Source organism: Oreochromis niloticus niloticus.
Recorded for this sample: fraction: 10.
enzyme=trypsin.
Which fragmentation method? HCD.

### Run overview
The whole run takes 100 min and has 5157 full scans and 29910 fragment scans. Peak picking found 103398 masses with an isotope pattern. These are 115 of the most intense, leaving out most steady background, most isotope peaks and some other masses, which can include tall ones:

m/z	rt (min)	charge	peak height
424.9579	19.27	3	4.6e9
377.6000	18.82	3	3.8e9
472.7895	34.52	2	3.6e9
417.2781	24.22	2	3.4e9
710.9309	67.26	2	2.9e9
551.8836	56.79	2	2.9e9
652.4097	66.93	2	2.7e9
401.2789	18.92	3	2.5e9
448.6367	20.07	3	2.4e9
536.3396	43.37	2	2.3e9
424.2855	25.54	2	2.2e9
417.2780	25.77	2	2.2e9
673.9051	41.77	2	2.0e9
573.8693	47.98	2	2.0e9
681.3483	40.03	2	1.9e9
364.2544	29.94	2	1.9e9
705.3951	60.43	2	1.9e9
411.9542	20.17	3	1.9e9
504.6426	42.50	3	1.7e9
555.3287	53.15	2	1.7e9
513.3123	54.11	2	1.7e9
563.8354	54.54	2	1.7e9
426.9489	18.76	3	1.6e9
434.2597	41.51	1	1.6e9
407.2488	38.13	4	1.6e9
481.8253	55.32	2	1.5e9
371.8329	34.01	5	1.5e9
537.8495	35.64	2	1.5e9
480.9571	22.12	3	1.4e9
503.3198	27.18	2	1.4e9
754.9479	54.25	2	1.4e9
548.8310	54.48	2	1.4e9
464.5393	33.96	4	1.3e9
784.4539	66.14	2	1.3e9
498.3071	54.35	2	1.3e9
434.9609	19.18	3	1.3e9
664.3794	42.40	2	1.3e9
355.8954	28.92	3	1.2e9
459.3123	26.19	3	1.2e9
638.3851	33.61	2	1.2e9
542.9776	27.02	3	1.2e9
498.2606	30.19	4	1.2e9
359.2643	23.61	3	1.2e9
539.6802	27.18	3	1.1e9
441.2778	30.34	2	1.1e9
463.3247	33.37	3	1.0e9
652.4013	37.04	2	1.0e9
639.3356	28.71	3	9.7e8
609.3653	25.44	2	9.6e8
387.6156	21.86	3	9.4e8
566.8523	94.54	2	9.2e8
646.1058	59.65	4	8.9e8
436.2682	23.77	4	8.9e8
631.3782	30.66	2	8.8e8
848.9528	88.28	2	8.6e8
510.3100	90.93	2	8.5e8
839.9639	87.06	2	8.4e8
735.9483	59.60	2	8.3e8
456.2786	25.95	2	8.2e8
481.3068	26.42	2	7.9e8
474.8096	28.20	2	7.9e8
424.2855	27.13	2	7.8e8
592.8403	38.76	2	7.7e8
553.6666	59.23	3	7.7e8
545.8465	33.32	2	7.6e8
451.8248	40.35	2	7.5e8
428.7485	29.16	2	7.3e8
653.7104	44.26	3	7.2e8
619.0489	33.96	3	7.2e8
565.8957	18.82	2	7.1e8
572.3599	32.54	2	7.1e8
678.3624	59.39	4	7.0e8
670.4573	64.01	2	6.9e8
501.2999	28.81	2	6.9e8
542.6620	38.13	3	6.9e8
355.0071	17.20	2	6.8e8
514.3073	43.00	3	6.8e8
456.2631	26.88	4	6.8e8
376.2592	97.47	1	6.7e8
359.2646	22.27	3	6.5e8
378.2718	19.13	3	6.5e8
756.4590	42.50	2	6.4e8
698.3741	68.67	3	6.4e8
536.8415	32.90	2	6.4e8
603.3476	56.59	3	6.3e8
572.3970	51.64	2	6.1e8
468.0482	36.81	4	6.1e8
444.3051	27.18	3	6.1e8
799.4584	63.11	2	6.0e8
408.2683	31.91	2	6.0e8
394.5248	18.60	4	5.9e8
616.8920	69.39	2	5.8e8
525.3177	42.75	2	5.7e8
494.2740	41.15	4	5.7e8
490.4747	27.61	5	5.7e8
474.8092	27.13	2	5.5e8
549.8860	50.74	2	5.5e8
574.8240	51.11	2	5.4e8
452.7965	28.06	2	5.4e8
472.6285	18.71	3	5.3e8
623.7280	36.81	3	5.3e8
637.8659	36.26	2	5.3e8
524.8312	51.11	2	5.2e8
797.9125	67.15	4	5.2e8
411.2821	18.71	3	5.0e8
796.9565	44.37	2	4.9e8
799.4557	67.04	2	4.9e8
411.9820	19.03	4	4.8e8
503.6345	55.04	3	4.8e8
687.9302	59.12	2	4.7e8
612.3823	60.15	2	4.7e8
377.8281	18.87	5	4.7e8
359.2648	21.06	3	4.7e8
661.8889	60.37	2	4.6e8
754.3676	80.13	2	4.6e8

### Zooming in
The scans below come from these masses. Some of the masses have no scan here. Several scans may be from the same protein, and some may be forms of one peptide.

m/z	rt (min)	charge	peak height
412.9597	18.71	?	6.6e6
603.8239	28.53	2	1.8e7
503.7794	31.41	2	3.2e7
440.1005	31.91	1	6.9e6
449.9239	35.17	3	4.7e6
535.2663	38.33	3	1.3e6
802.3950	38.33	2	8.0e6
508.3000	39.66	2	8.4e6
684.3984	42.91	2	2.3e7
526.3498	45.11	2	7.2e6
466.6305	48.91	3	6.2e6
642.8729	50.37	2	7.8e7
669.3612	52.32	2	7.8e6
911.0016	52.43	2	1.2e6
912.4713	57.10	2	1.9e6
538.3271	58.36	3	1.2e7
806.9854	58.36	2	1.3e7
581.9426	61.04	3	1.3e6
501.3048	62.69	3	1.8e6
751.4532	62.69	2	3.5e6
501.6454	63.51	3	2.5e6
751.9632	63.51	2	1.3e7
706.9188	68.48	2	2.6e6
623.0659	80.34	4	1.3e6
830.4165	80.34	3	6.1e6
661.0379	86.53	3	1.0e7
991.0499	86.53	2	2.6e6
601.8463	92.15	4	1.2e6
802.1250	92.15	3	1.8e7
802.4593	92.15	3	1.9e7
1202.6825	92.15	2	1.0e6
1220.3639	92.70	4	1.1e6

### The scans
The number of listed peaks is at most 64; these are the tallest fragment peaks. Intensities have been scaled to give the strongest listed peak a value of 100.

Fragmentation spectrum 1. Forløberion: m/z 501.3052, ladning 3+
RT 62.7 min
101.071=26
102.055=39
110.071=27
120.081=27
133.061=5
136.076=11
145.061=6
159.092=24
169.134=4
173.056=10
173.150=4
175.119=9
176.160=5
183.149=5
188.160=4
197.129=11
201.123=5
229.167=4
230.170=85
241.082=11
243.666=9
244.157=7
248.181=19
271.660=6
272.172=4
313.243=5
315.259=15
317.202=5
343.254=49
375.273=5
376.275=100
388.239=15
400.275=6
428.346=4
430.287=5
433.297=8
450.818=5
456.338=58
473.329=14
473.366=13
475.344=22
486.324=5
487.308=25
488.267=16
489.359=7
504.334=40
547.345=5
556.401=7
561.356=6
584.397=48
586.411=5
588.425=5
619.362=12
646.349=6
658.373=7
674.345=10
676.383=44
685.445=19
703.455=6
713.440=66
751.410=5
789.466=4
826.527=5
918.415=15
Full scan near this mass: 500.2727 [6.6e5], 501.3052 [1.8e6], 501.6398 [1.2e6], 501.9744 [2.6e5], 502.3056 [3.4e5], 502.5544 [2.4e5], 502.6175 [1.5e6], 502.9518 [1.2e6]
Best match: [TMT6plex]-LLQELGDQK[TMT6plex]
Estimated probability: 99%
Assignments:
376.28 y1
230.17 tag ion
713.44 b4
456.34 b2
343.25 b1
584.40 b3
676.38 y4
504.33 y2
102.06 imm. E
101.07 imm. Q
487.31 y2-NH3
685.45 a4
315.26 a1
619.36 y3
173.06 int(GD)
244.16 y2-NH3++
658.37 y4-H2O
556.40 a3
145.06 int(GD-CO)
826.53 b5
486.32 y2-H2O
428.35 a2
789.47 y5

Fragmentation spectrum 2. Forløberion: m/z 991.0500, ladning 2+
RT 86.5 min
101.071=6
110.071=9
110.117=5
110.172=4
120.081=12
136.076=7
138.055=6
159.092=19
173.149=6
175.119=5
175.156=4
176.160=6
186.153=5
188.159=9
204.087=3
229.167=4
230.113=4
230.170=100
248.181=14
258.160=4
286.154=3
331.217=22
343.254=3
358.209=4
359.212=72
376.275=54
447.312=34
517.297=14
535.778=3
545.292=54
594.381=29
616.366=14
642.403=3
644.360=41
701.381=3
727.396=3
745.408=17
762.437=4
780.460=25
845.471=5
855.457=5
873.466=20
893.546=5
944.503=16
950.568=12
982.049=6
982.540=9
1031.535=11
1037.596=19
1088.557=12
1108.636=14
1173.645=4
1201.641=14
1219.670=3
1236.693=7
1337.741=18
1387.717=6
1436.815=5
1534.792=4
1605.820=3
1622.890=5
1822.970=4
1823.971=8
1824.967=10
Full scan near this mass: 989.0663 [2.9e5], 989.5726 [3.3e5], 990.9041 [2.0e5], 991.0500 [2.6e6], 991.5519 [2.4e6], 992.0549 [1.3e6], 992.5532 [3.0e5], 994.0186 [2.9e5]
Best match: [TMT6plex]-EWVTQASGLWFAK[TMT6plex]
Estimated probability: 99%
Assignments:
230.17 tag ion
359.21 b1
545.29 b2
376.28 y1
644.36 b3
447.31 y2
594.38 y3
780.46 y4
331.22 a1
873.47 b5
159.09 imm. W
1037.60 y7
1337.74 y10
745.41 b4
944.50 b6
616.37 a3
1108.64 y8
1201.64 b9
517.30 a2
120.08 imm. F
950.57 y6
1088.56 b8
1031.54 b7
982.54 precursor-NH3++
1236.69 y9
982.05 precursor-H2O++
101.07 imm. Q
1387.72 b10
845.47 a5
1436.82 y11
893.55 y5
855.46 b5-H2O
1622.89 y12
230.11 int(TQ)
1173.65 a9
258.16 int(WV-CO)
1534.79 b11
286.15 int(WV)
1219.67 y9-NH3
1605.82 b12
727.40 b4-H2O

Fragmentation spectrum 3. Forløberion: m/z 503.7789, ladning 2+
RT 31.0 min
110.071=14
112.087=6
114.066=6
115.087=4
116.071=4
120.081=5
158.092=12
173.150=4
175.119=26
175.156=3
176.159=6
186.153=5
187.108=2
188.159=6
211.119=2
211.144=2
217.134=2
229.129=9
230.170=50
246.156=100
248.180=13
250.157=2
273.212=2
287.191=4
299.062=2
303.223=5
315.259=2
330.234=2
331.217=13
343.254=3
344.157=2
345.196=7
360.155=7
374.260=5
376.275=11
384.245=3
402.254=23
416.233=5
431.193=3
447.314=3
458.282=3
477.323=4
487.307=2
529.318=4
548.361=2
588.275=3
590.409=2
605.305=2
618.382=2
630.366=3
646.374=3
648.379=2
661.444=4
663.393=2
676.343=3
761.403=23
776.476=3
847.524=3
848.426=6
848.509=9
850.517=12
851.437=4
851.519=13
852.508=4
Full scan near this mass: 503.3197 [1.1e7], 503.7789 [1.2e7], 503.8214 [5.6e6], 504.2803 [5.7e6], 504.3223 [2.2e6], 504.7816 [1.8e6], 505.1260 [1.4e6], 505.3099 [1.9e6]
Best match: [TMT6plex]-TAPFDAR
Estimated probability: 95%
Assignments:
246.16 y2
230.17 tag ion
175.12 y1
402.25 b2
761.40 b5
331.22 b1
158.09 y1-NH3
229.13 y2-NH3
360.16 int(PFD)
112.09 imm. R-NH3
120.08 imm. F
374.26 a2
303.22 a1
431.19 int(APFD)
646.37 b4
676.34 y6
588.28 y5-NH3
384.25 b2-H2O
618.38 a4
605.31 y5
344.16 y3-NH3

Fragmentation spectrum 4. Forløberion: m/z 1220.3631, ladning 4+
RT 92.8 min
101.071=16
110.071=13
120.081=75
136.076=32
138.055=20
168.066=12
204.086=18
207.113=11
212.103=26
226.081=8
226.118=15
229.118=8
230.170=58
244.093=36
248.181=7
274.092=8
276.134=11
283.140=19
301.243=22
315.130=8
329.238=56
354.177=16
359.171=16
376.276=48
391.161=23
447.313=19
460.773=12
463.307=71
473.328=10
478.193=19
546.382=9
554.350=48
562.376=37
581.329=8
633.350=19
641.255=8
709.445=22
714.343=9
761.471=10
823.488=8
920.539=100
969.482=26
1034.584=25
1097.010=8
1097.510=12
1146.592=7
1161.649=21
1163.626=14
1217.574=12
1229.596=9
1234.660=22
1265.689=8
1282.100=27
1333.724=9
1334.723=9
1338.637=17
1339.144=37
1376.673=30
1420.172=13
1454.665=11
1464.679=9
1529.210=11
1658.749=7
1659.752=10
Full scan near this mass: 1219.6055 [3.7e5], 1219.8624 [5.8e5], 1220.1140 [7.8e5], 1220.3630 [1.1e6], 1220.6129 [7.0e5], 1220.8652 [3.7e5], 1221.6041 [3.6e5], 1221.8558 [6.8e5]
Best match: [TMT6plex]-VPQPQNTDSFDFANYHTLEEIYSFQDLLVAENPNFVSK[TMT6plex] as its M+3 isotope
Estimated probability: 90%
Assignments:
920.54 y6
120.08 imm. F
463.31 y2
230.17 tag ion
329.24 b1
376.28 y1
554.35 b3
562.38 y3
1339.14 b21++ isotope
244.09 int(QD)
136.08 imm. Y
1282.10 b20++
212.10 int(NP)
1034.58 y7
391.16 int(FQD)
709.45 y4
301.24 a1
1234.66 y9
478.19 int(SFQD)
1338.64 b21++
359.17 int(PNF)
101.07 imm. Q
354.18 int(QPQ)
226.12 int(PQ)
1163.63 y8
1420.17 b22++
110.07 imm. H
460.77 y6++
1217.57 b19++
276.13 int(FQ)
1334.72 y10 isotope
1333.72 y10
315.13 int(AEN)
229.12 int(DL)
823.49 y5
1146.59 y8-NH3

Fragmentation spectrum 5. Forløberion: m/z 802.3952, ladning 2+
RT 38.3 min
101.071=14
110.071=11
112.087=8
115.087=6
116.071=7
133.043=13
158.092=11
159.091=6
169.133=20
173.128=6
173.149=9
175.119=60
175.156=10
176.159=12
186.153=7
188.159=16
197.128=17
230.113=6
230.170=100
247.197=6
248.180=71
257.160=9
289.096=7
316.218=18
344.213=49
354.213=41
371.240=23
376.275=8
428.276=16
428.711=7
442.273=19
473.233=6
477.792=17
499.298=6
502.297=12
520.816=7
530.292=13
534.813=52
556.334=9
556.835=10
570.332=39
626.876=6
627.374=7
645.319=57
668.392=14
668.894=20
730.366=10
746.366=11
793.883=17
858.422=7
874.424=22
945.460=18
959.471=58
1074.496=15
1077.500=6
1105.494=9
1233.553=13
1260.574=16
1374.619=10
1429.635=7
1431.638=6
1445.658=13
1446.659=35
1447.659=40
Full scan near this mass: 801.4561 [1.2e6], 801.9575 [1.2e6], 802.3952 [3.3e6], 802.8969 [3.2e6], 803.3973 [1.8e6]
Best match: [TMT6plex]-NWDTQAC[Carbamidomethyl]QPVR
Estimated probability: 99%
Assignments:
230.17 tag ion
175.12 y1
959.47 y8
645.32 b3
344.21 b1
354.21 y3-NH3
371.24 y3
874.42 b5
169.13 int(PV-CO)
316.22 a1
945.46 b6
197.13 int(PV)
793.88 precursor-NH3++
1260.57 y10
1074.50 y9
101.07 imm. Q
530.29 b2
133.04 imm. C(cam)
1233.55 b8
502.30 a2
746.37 b4
158.09 y1-NH3
730.37 y6
1105.49 b7
257.16 y2-NH3
112.09 imm. R-NH3
289.10 int(C[Carbamidomethyl]Q)
858.42 y7
230.11 int(TQ)
499.30 y4
159.09 imm. W
1077.50 a7

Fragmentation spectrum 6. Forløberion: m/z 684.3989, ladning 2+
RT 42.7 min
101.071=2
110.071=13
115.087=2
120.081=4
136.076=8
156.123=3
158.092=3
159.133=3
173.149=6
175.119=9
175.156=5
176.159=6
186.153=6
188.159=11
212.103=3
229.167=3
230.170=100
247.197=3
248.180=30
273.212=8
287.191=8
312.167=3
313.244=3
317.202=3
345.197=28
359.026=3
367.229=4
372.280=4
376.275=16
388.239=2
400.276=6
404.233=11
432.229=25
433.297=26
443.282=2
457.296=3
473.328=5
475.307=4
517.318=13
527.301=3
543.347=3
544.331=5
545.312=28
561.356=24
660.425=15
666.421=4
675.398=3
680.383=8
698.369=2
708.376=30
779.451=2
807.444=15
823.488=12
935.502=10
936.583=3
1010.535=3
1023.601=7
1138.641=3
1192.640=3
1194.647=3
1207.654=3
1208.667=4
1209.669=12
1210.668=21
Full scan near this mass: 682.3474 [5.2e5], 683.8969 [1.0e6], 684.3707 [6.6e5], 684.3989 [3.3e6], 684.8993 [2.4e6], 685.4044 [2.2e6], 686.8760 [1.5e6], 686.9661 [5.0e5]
Best match: [TMT6plex]-DSLYVQGK[TMT6plex]
Estimated probability: 99%
Assignments:
230.17 tag ion
708.38 b4
345.20 b1
545.31 b3
433.30 y2
432.23 b2
561.36 y3
376.28 y1
807.44 b5
660.43 y4
517.32 a3
823.49 y5
404.23 a2
935.50 b6
680.38 a4
136.08 imm. Y
1023.60 y7
544.33 y3-NH3
675.40 precursor-H2O++
527.30 b3-H2O
317.20 a1
543.35 y3-H2O
779.45 a5
101.07 imm. Q

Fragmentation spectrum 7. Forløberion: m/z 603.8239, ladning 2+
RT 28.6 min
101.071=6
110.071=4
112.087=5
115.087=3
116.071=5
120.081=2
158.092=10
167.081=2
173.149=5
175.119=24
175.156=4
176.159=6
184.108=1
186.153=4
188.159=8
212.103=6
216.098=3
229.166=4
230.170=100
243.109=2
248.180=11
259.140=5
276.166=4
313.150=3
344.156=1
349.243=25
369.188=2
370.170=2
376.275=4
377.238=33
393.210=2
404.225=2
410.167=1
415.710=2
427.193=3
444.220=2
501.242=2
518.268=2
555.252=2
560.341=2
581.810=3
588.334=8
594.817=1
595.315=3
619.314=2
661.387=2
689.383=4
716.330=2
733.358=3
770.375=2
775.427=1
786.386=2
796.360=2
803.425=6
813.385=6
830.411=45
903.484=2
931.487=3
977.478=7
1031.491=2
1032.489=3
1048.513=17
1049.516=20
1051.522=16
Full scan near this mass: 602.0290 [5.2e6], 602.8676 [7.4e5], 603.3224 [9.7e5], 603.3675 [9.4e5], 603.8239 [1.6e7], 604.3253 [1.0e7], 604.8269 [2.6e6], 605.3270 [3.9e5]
Best match: [TMT6plex]-FPNTNQTR
Estimated probability: 99%
Assignments:
230.17 tag ion
830.41 y7
377.24 b1
349.24 a1
175.12 y1
158.09 y1-NH3
588.33 b3
212.10 int(PN)
813.39 y7-NH3
101.07 imm. Q
803.43 b5
112.09 imm. R-NH3
259.14 y2-NH3
276.17 y2
689.38 b4
733.36 y6
595.32 precursor-NH3++
427.19 int(PNTN)
313.15 int(PNT)
931.49 b6
216.10 int(NT)
501.24 y4-NH3
555.25 int(PNTNQ)
619.31 y5
415.71 y7++
716.33 y6-NH3
560.34 a3
661.39 a4
404.23 y3
903.48 a6
518.27 y4
243.11 int(NQ)
120.08 imm. F
344.16 int(TNQ)
594.82 precursor-H2O++
184.11 int(PN-CO)
775.43 a5

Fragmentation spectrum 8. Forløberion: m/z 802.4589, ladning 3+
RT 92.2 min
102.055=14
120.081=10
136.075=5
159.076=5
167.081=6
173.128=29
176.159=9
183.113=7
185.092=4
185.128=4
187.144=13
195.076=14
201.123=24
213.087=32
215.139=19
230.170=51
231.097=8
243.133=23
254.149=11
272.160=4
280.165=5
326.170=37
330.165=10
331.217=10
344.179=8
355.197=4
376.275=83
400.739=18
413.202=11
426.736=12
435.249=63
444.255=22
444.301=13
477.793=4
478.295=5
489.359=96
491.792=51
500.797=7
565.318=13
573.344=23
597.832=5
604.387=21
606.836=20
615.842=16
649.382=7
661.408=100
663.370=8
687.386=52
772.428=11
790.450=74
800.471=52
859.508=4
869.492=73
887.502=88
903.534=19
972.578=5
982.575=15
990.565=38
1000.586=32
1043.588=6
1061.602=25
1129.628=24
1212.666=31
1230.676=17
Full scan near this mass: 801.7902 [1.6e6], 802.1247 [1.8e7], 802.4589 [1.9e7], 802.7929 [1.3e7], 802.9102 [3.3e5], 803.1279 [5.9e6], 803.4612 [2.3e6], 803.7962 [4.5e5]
Best match: [TMT6plex]-TIENLSIETLASLEGDLK[TMT6plex] as its M+1 isotope
Estimated probability: 99%
Assignments:
661.41 y4
489.36 y2
887.50 b6
376.28 y1
790.45 y5
869.49 b6-H2O
687.39 b4
800.47 b5
230.17 tag ion
990.57 y7
326.17 int(IET-H2O)
1000.59 b7
213.09 int(ET-H2O)
1212.67 b9-H2O
173.13 int(LS-CO)
1061.60 y8
1129.63 b8
201.12 int(LS)
573.34 b3
243.13 int(IE)
604.39 y3
903.53 y6
215.14 int(TL)
1230.68 b9
982.58 b7-H2O
102.06 imm. E
187.14 int(TL-CO)
444.30 b2
254.15 int(LAS-H2O)
330.17 int(SIE)
331.22 b1
344.18 int(IET)
231.10 int(ET)
183.11 int(LS-H2O)
1043.59 y8-H2O
159.08 int(AS)
185.13 int(LA)
859.51 a6
272.16 int(LAS)

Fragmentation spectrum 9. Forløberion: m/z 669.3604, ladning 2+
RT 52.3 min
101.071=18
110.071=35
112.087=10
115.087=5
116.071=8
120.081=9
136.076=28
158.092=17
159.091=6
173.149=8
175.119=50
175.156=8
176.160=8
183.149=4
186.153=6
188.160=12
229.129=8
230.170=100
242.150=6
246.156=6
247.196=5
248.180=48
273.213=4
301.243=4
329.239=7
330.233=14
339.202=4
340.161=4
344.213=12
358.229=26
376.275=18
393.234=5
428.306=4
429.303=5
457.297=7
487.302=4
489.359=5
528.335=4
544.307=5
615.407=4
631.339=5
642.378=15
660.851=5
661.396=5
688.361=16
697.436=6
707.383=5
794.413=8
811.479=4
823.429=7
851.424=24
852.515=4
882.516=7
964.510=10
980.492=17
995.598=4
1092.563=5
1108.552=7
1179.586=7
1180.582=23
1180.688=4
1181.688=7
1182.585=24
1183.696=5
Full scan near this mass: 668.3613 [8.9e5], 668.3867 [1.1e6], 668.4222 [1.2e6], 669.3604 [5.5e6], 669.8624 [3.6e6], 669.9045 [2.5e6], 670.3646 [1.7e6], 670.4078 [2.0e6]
Best match: [TMT6plex]-QWSGYLQAR
Estimated probability: 99%
Assignments:
230.17 tag ion
175.12 y1
136.08 imm. Y
358.23 b1
851.42 b5
101.07 imm. Q
158.09 y1-NH3
980.49 y8
688.36 b4
330.23 a1
112.09 imm. R-NH3
964.51 b6
794.41 y7
229.13 y2-NH3
823.43 a5
159.09 imm. W
246.16 y2
1092.56 b7
707.38 y6
660.85 precursor-NH3++
544.31 b2
631.34 b3
487.30 y4

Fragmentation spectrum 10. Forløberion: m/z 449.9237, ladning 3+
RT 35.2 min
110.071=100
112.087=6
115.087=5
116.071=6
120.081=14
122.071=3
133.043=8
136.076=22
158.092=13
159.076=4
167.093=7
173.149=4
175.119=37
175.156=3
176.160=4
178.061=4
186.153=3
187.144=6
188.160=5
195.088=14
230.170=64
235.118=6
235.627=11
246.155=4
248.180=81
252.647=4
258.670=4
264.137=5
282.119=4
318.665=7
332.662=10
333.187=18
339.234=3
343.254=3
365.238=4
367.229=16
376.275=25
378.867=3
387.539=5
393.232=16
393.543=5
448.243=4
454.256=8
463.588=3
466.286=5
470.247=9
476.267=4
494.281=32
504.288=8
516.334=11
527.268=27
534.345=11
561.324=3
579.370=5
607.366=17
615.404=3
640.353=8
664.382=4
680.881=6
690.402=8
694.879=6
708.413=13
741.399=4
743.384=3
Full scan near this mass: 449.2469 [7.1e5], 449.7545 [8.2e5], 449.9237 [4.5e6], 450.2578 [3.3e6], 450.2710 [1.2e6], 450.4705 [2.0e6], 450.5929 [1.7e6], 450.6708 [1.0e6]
Best match: [TMT6plex]-YTLTLGHSAR
Estimated probability: 99%
Assignments:
110.07 imm. H
230.17 tag ion
175.12 y1
494.28 b2
527.27 y5
136.08 imm. Y
333.19 y3
607.37 b3
393.23 b1
195.09 int(GH)
708.41 b4
158.09 y1-NH3
235.63 y4++
470.25 y4
640.35 y6
690.40 b4-H2O
167.09 int(GH-CO)
112.09 imm. R-NH3
466.29 a2
264.14 y5++
579.37 a3
365.24 a1
741.40 y7
246.16 y2
159.08 int(SA)
476.27 b2-H2O
282.12 int(GHS)

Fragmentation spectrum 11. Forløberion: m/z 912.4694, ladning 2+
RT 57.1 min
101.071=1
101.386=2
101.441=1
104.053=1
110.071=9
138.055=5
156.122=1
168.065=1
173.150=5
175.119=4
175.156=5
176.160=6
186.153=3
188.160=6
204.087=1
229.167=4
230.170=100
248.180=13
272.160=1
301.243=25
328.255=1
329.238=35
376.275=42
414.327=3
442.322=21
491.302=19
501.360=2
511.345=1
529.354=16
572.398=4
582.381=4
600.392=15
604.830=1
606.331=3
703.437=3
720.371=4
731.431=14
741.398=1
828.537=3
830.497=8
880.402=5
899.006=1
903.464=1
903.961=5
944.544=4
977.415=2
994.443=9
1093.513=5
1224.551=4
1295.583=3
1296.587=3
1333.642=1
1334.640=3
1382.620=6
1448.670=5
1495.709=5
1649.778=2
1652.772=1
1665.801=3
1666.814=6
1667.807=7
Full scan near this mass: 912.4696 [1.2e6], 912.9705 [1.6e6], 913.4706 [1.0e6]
Best match: [TMT6plex]-VLSAMVNC[Carbamidomethyl]NDDK[TMT6plex]
Estimated probability: 99%
Assignments:
230.17 tag ion
376.28 y1
329.24 b1
301.24 a1
442.32 b2
491.30 y2
529.35 b3
600.39 b4
731.43 b5
994.44 y6
830.50 b6
1382.62 y10
903.96 precursor-NH3++
880.40 y5
1448.67 b11
1495.71 y11
1093.51 y7
720.37 y4
582.38 b4-H2O
572.40 a4
1224.55 y8
944.54 b7
703.44 a5
1296.59 y9 isotope
414.33 a2
1295.58 y9
606.33 y3
977.42 y6-NH3
501.36 a3
1333.64 b10
511.35 b3-H2O
104.05 imm. M
272.16 int(LSA)
903.46 precursor-H2O++

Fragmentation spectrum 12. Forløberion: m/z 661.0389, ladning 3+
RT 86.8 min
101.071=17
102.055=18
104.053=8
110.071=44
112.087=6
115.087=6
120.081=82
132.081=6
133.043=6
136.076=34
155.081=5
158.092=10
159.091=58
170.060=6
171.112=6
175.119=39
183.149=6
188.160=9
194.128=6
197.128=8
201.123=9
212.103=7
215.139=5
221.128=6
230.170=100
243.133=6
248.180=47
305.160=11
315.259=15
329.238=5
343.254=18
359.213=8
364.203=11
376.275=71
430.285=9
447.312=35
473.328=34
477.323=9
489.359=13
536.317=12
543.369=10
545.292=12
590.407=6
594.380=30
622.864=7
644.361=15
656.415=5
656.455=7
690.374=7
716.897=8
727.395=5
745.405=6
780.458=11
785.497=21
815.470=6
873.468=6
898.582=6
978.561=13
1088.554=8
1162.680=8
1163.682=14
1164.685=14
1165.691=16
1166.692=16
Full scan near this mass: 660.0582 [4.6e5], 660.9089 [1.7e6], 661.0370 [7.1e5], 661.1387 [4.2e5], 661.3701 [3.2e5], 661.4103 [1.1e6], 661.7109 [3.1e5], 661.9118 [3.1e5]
Same neutral mass as scan 2, in a different charge state and at about the same time. The peaks in common include that scan's b3, b4, b5, b8, y1, y2, y3 and y4.
Best match: [TMT6plex]-EWVTQASGLWFAK[TMT6plex]
Estimated probability: 99%
Assignments:
230.17 tag ion
120.08 imm. F
376.28 y1
159.09 imm. W
447.31 y2
594.38 y3
102.06 imm. E
101.07 imm. Q
644.36 b3
545.29 b2
780.46 y4
430.29 y2-NH3
359.21 b1
1088.55 b8
745.41 b4
873.47 b5
727.40 b4-H2O

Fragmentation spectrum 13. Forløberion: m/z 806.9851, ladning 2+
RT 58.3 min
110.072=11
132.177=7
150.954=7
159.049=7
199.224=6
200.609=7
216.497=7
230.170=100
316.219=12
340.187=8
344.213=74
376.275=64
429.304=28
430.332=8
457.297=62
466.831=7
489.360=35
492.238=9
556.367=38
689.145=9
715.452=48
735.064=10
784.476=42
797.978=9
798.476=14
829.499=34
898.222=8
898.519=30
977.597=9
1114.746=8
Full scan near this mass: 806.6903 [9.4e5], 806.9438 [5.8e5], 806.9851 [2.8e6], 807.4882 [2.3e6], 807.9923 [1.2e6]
Best match: [TMT6plex]-NIVLDNPEIK[TMT6plex]
Estimated probability: 99%
Assignments:
230.17 tag ion
344.21 b1
376.28 y1
457.30 b2
715.45 y4
784.48 b5
556.37 b3
489.36 y2
829.50 y5
898.52 b6
429.30 a2
798.48 precursor-NH3++
316.22 a1
797.98 precursor-H2O++
340.19 int(PEI)

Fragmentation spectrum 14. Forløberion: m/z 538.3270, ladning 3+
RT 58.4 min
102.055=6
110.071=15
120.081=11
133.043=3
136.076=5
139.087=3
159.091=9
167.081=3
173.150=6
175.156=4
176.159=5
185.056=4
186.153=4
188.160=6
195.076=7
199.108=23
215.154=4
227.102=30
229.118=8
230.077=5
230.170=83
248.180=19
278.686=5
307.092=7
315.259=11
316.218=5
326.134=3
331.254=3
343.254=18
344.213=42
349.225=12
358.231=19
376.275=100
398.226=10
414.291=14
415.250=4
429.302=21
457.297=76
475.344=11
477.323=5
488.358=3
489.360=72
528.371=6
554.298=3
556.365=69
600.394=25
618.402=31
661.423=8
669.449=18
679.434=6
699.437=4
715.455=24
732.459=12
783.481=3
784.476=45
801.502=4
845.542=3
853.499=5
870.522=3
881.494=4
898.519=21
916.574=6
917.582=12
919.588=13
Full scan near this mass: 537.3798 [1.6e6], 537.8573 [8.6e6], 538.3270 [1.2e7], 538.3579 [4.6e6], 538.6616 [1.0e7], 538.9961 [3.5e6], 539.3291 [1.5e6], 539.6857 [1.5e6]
Same neutral mass as scan 13, at another charge and at about the same time. The peaks in common include that scan's b1, b2, b3, b5, b6, y1, y2 and y4.
Best match: [TMT6plex]-NIVLDNPEIK[TMT6plex]
Estimated probability: 99%
Assignments:
376.28 y1
230.17 tag ion
457.30 b2
489.36 y2
556.37 b3
784.48 b5
344.21 b1
618.40 y3
227.10 int(PE)
600.39 y3-H2O
715.46 y4
199.11 int(PE-CO)
429.30 a2
898.52 b6
358.23 y4++
669.45 b4
349.23 y4-H2O++
229.12 int(LD)
528.37 a3
102.06 imm. E
230.08 int(DN)
316.22 a1
881.49 b6-NH3
415.25 y5++
870.52 a6

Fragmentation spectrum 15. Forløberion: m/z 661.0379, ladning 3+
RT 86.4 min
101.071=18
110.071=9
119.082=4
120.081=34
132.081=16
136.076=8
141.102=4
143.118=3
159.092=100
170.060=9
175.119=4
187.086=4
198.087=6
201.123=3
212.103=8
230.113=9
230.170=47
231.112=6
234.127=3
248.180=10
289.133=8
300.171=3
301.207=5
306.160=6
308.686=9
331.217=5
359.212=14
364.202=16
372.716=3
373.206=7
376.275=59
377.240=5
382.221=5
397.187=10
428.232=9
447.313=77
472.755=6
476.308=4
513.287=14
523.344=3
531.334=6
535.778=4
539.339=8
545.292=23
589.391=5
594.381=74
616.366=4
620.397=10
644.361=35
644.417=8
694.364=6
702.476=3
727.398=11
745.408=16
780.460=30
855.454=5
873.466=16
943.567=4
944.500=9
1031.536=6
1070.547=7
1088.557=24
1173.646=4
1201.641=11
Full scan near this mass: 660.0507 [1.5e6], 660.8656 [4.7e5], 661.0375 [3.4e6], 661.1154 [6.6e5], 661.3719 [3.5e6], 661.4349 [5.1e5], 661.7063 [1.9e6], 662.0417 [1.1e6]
The same precursor as scan 12 and at about the same time. Recurring here: scan 12's b3, b4, b5, b8, y1, y2, y3 and y4.
Best match: [TMT6plex]-EWVTQASGLWFAK[TMT6plex]
Estimated probability: 99%
Assignments:
159.09 imm. W
447.31 y2
594.38 y3
376.28 y1
230.17 tag ion
644.36 b3
120.08 imm. F
780.46 y4
1088.56 b8
545.29 b2
101.07 imm. Q
745.41 b4
873.47 b5
359.21 b1
1201.64 b9
727.40 b4-H2O
944.50 b6
230.11 int(TQ)
212.10 int(TQ-H2O)
1070.55 b8-H2O
1031.54 b7
855.45 b5-H2O
382.22 y4-NH3++
331.22 a1
616.37 a3
1173.65 a9
300.17 int(LW)
201.12 int(VT)

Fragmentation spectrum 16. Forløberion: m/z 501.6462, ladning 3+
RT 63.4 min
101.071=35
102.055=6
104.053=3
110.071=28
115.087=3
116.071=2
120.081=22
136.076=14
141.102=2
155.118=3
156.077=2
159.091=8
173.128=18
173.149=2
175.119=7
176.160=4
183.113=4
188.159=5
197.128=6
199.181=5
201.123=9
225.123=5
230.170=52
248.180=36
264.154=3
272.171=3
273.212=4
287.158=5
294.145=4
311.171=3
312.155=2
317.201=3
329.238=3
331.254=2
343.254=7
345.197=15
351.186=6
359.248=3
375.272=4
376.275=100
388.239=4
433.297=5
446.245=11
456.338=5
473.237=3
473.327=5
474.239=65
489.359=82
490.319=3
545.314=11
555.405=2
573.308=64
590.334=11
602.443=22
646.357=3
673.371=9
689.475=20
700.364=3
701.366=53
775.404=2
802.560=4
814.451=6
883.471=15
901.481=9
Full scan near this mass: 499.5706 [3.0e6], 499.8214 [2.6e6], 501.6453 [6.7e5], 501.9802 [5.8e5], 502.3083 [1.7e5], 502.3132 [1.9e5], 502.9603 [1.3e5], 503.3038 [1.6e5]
Best match: [TMT6plex]-DEVQLSLIK[TMT6plex]
Estimated probability: 99%
Assignments:
376.28 y1
489.36 y2
474.24 b2
573.31 b3
701.37 b4
230.17 tag ion
101.07 imm. Q
602.44 y3
689.48 y4
173.13 int(LS-CO)
883.47 b6-H2O
345.20 b1
446.25 a2
545.31 a3
201.12 int(LS)
901.48 b6
673.37 a4
102.06 imm. E
814.45 b5
183.11 int(LS-H2O)
802.56 y5
317.20 a1
359.25 y1-NH3

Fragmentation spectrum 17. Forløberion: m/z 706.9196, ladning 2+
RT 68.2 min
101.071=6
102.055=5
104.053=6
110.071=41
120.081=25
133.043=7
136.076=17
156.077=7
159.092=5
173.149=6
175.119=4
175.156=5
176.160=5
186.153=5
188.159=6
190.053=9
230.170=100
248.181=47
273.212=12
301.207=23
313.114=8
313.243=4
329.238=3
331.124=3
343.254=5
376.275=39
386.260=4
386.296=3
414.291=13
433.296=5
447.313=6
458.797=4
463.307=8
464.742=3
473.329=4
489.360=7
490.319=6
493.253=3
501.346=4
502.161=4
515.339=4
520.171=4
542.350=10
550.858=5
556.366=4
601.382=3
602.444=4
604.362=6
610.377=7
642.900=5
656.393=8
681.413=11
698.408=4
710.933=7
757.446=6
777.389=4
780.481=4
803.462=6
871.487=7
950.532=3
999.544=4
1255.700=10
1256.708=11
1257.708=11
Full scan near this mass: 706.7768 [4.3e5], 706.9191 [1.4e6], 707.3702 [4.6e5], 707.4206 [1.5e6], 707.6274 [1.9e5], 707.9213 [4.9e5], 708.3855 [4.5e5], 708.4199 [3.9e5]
Best match: [TMT6plex]-ALQNFFSK[TMT6plex]
Estimated probability: 99%
Assignments:
230.17 tag ion
376.28 y1
120.08 imm. F
301.21 b1
414.29 b2
273.21 a1
542.35 b3
656.39 b4
463.31 y2
610.38 y3
871.49 y5
101.07 imm. Q
803.46 b5
757.45 y4
698.41 precursor-NH3++
999.54 y6
386.30 a2
950.53 b6

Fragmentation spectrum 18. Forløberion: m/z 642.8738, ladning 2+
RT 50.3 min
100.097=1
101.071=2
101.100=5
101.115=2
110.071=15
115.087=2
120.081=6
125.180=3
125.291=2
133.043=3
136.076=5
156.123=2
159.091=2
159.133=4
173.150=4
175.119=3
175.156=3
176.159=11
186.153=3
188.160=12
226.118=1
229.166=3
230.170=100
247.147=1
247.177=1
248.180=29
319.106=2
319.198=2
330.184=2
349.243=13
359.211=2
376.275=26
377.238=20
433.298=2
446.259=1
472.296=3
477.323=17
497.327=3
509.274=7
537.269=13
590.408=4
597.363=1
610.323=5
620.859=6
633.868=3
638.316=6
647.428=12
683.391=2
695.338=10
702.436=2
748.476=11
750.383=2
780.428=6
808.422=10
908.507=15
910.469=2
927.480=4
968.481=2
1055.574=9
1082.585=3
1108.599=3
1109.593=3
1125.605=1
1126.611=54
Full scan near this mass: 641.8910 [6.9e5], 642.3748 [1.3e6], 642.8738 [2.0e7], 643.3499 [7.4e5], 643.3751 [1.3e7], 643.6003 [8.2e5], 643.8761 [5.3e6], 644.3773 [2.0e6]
Best match: [TMT6plex]-FC[Carbamidomethyl]TGLTK[TMT6plex]
Estimated probability: 99%
Assignments:
230.17 tag ion
376.28 y1
377.24 b1
477.32 y2
908.51 y6
349.24 a1
537.27 b2
647.43 y4
748.48 y5
808.42 b5
695.34 b4
509.27 a2
780.43 a5
120.08 imm. F
638.32 b3
610.32 a3
590.41 y3
633.87 precursor-H2O++
133.04 imm. C(cam)
319.11 int(C[Carbamidomethyl]TG)

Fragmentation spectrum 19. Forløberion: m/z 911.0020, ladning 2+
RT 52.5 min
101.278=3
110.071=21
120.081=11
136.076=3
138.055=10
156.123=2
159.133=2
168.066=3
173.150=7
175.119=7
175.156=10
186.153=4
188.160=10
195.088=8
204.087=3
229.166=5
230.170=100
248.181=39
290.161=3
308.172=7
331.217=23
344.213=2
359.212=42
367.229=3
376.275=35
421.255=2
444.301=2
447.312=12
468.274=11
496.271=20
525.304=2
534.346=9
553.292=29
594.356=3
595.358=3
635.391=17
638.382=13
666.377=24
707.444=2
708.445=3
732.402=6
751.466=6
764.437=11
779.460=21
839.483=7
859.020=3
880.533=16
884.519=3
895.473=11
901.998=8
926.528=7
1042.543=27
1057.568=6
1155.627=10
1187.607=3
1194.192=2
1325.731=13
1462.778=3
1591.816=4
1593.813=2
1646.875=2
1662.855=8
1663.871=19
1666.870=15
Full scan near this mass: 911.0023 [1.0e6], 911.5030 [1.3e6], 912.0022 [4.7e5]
Best match: [TMT6plex]-EHGLIFMETSAK[TMT6plex]
Estimated probability: 99%
Assignments:
230.17 tag ion
359.21 b1
376.28 y1
553.29 b3
1042.54 y7
666.38 b4
331.22 a1
110.07 imm. H
779.46 b5
496.27 b2
635.39 y4
638.38 a4
1325.73 y10
447.31 y2
120.08 imm. F
468.27 a2
895.47 y6
764.44 y5
1155.63 y8
534.35 y3
195.09 int(HG)
902.00 precursor-H2O++
308.17 int(HGL)
926.53 b6
1057.57 b7
751.47 a5
1462.78 y11
421.26 int(HGLI)

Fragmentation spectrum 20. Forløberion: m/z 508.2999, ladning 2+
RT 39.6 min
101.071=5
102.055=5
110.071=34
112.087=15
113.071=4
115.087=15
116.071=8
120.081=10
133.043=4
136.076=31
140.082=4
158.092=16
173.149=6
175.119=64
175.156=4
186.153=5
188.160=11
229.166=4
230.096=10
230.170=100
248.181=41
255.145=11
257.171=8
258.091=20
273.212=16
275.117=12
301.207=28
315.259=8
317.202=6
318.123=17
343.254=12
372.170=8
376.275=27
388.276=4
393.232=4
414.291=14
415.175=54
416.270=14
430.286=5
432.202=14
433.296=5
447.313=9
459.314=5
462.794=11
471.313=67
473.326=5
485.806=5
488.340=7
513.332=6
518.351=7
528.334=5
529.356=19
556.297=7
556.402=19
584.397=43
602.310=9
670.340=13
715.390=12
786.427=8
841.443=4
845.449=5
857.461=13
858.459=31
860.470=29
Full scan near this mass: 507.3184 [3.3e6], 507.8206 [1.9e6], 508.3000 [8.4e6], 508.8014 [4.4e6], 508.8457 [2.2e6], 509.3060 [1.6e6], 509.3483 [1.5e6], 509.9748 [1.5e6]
Best match: [TMT6plex]-ALGIPC[Carbamidomethyl]R
Estimated probability: 95%
Assignments:
230.17 tag ion
471.31 b3
175.12 y1
415.18 y3-NH3
584.40 b4
301.21 b1
556.40 a4
318.12 y2-NH3
273.21 a1
158.09 y1-NH3
112.09 imm. R-NH3
432.20 y3
414.29 b2
715.39 y6
602.31 y5
133.04 imm. C(cam)

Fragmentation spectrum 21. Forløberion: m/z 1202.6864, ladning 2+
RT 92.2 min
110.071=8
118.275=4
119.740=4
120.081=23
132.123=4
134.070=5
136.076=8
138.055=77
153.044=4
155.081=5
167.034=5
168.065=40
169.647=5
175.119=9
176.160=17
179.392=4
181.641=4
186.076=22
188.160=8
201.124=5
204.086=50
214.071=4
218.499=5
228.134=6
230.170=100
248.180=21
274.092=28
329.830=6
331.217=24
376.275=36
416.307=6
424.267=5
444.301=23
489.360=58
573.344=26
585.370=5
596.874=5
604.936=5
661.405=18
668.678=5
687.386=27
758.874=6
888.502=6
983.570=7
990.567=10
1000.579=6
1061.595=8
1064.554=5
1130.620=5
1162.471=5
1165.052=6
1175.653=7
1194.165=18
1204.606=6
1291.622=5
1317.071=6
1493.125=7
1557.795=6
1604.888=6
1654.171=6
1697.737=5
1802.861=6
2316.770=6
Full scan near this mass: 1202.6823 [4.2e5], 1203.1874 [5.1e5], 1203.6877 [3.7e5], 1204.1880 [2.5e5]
Best match: [TMT6plex]-TIENLSIETLASLEGDLK[TMT6plex]
Estimated probability: 98%
Assignments:
230.17 tag ion
489.36 y2
376.28 y1
687.39 b4
573.34 b3
331.22 b1
444.30 b2
661.41 y4
1194.17 precursor-NH3++
990.57 y7
1061.60 y8
416.31 a2
1604.89 y13
1000.58 b7

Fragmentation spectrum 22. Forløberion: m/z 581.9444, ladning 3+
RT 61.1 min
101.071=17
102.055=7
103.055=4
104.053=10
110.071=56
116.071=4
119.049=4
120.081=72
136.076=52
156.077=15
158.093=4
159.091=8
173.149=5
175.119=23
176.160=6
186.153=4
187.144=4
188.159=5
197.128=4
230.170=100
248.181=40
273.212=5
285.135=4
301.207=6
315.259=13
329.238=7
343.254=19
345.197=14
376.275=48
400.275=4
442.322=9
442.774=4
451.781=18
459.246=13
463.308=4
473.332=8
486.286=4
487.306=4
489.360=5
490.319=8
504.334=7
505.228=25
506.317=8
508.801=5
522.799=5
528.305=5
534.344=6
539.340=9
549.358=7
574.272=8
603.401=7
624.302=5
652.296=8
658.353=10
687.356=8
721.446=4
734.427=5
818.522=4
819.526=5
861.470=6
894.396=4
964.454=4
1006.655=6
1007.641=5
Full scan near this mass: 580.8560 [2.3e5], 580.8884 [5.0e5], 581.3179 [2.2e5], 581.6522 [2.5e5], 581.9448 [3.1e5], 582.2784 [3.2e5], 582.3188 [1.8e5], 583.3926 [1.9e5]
Best match: [TMT6plex]-N[Deamidated]C[Carbamidomethyl]FQNYLDFHR
Estimated probability: 99%
Assignments:
230.17 tag ion
120.08 imm. F
110.07 imm. H
136.08 imm. Y
505.23 b2
175.12 y1
101.07 imm. Q
345.20 b1
459.25 y3
687.36 y5
652.30 b3
574.27 y4
624.30 a3
964.45 y7
894.40 b5
158.09 y1-NH3

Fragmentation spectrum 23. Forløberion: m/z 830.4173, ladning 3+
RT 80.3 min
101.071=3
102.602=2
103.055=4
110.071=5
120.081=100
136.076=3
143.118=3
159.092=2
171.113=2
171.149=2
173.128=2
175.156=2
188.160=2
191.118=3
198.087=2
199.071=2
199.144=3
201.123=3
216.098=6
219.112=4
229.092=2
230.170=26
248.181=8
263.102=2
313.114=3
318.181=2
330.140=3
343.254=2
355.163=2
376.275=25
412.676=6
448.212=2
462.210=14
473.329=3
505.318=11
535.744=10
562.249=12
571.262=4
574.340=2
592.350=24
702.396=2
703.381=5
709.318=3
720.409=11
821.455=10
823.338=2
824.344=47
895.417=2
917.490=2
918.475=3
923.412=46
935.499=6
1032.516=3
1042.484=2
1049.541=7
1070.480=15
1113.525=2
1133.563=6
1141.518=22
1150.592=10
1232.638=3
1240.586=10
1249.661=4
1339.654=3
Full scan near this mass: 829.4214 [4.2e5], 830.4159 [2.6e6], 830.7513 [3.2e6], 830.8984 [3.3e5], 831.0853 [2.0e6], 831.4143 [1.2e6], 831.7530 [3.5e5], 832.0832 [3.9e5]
Best match: [TMT6plex]-GC[Carbamidomethyl]DFDVFAVVTNNTQSEK[TMT6plex]
Estimated probability: 99%
Assignments:
120.08 imm. F
824.34 b5
923.41 b6
230.17 tag ion
376.28 y1
592.35 y3
1141.52 b8
1070.48 b7
562.25 b3
720.41 y4
505.32 y2
821.46 y5
1150.59 y8
1240.59 b9
1049.54 y7
216.10 int(TN)
935.50 y6
1133.56 y8-NH3
703.38 y4-NH3
219.11 int(FA)
1249.66 y9
709.32 b4
1032.52 y7-NH3
201.12 int(VT)
191.12 int(FA-CO)
330.14 int(TNN)
1339.65 b10
101.07 imm. Q
143.12 int(AV-CO)
1232.64 y9-NH3
199.14 int(VV)
918.48 y6-NH3
702.40 y4-H2O
1042.48 a7
318.18 int(VFA)
171.11 int(AV)
229.09 int(NN)
171.15 int(VV-CO)
263.10 int(DF)
895.42 a6
198.09 int(TN-H2O)
173.13 int(VT-CO)
1113.53 a8
574.34 y3-H2O
917.49 y6-H2O

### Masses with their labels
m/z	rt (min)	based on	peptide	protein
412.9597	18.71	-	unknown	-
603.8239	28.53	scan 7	[TMT6plex]-FPNTNQTR	Cytochrome c oxidase subunit (A0A669CXL8)
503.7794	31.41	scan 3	[TMT6plex]-TAPFDAR	Cytochrome c oxidase subunit (A0A669CXL8)
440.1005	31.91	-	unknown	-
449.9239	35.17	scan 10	[TMT6plex]-YTLTLGHSAR	TGM2
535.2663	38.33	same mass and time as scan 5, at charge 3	[TMT6plex]-NWDTQAC[Carbamidomethyl]QPVR	TGM2
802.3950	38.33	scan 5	[TMT6plex]-NWDTQAC[Carbamidomethyl]QPVR	TGM2
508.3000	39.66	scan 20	[TMT6plex]-ALGIPC[Carbamidomethyl]R	TGM2
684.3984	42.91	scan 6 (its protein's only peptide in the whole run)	[TMT6plex]-DSLYVQGK[TMT6plex]	RPL36AL (rests on one peptide)
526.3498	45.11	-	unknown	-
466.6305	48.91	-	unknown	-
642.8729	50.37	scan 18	[TMT6plex]-FC[Carbamidomethyl]TGLTK[TMT6plex]	CKB
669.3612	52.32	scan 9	[TMT6plex]-QWSGYLQAR	si:ch211-122f10.4
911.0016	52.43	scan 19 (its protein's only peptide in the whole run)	[TMT6plex]-EHGLIFMETSAK[TMT6plex]	RAB2A (rests on one peptide)
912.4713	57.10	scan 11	[TMT6plex]-VLSAMVNC[Carbamidomethyl]NDDK[TMT6plex]	TGM2
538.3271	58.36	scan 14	[TMT6plex]-NIVLDNPEIK[TMT6plex]	TGM2
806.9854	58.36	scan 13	[TMT6plex]-NIVLDNPEIK[TMT6plex]	TGM2
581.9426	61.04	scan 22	[TMT6plex]-N[Deamidated]C[Carbamidomethyl]FQNYLDFHR	Cytochrome c oxidase subunit (A0A669CXL8)
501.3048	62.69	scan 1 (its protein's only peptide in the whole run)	[TMT6plex]-LLQELGDQK[TMT6plex]	FTO (rests on one peptide)
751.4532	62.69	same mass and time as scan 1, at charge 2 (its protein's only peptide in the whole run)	[TMT6plex]-LLQELGDQK[TMT6plex]	FTO (rests on one peptide)
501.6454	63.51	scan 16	[TMT6plex]-DEVQLSLIK[TMT6plex]	CPA1
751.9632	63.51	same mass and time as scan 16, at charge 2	[TMT6plex]-DEVQLSLIK[TMT6plex]	CPA1
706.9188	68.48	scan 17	[TMT6plex]-ALQNFFSK[TMT6plex]	si:ch211-122f10.4
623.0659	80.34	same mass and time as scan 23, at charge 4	[TMT6plex]-GC[Carbamidomethyl]DFDVFAVVTNNTQSEK[TMT6plex]	TGM2
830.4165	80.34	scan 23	[TMT6plex]-GC[Carbamidomethyl]DFDVFAVVTNNTQSEK[TMT6plex]	TGM2
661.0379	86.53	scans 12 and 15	[TMT6plex]-EWVTQASGLWFAK[TMT6plex]	CPA1
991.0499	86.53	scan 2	[TMT6plex]-EWVTQASGLWFAK[TMT6plex]	CPA1
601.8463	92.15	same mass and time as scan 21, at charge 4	[TMT6plex]-TIENLSIETLASLEGDLK[TMT6plex]	CKB
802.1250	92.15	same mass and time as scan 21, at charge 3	[TMT6plex]-TIENLSIETLASLEGDLK[TMT6plex]	CKB
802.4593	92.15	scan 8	[TMT6plex]-TIENLSIETLASLEGDLK[TMT6plex] as its M+1 isotope	CKB
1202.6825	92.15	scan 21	[TMT6plex]-TIENLSIETLASLEGDLK[TMT6plex]	CKB
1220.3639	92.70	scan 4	[TMT6plex]-VPQPQNTDSFDFANYHTLEEIYSFQDLLVAENPNFVSK[TMT6plex] as its M+3 isotope	CPA1

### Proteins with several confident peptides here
- Scans 2, 4, 12, 15 and 16: 3 peptides of Carboxypeptidase A1 (CPA1, A0A669BTI9). These scans cover residues 67-75, 144-181 and 218-230 of its 455 residues.
- Scans 3, 7 and 22: 3 peptides of Cytochrome c oxidase subunit (LOC100695760, A0A669CXL8). These scans cover residues 14-39 of its 86 residues.
- Scans 5, 10, 11, 13, 14, 20 and 23: 6 peptides of Protein-glutamine gamma-glutamyltransferase 2 (TGM2, A0A669BIR4). These scans cover residues 123-132, 223-234, 263-273, 290-296, 485-502 and 580-589 of its 683 residues.
- Scans 8, 18 and 21: 2 peptides of creatine kinase (CKB, A0A669CQJ5). These scans cover residues 181-198 and 281-287 of its 409 residues.
- Scans 9 and 17: 2 peptides of Carboxypeptidase (si:ch211-122f10.4, A0A669DDV6). These scans cover residues 41-49 and 148-155 of its 468 residues.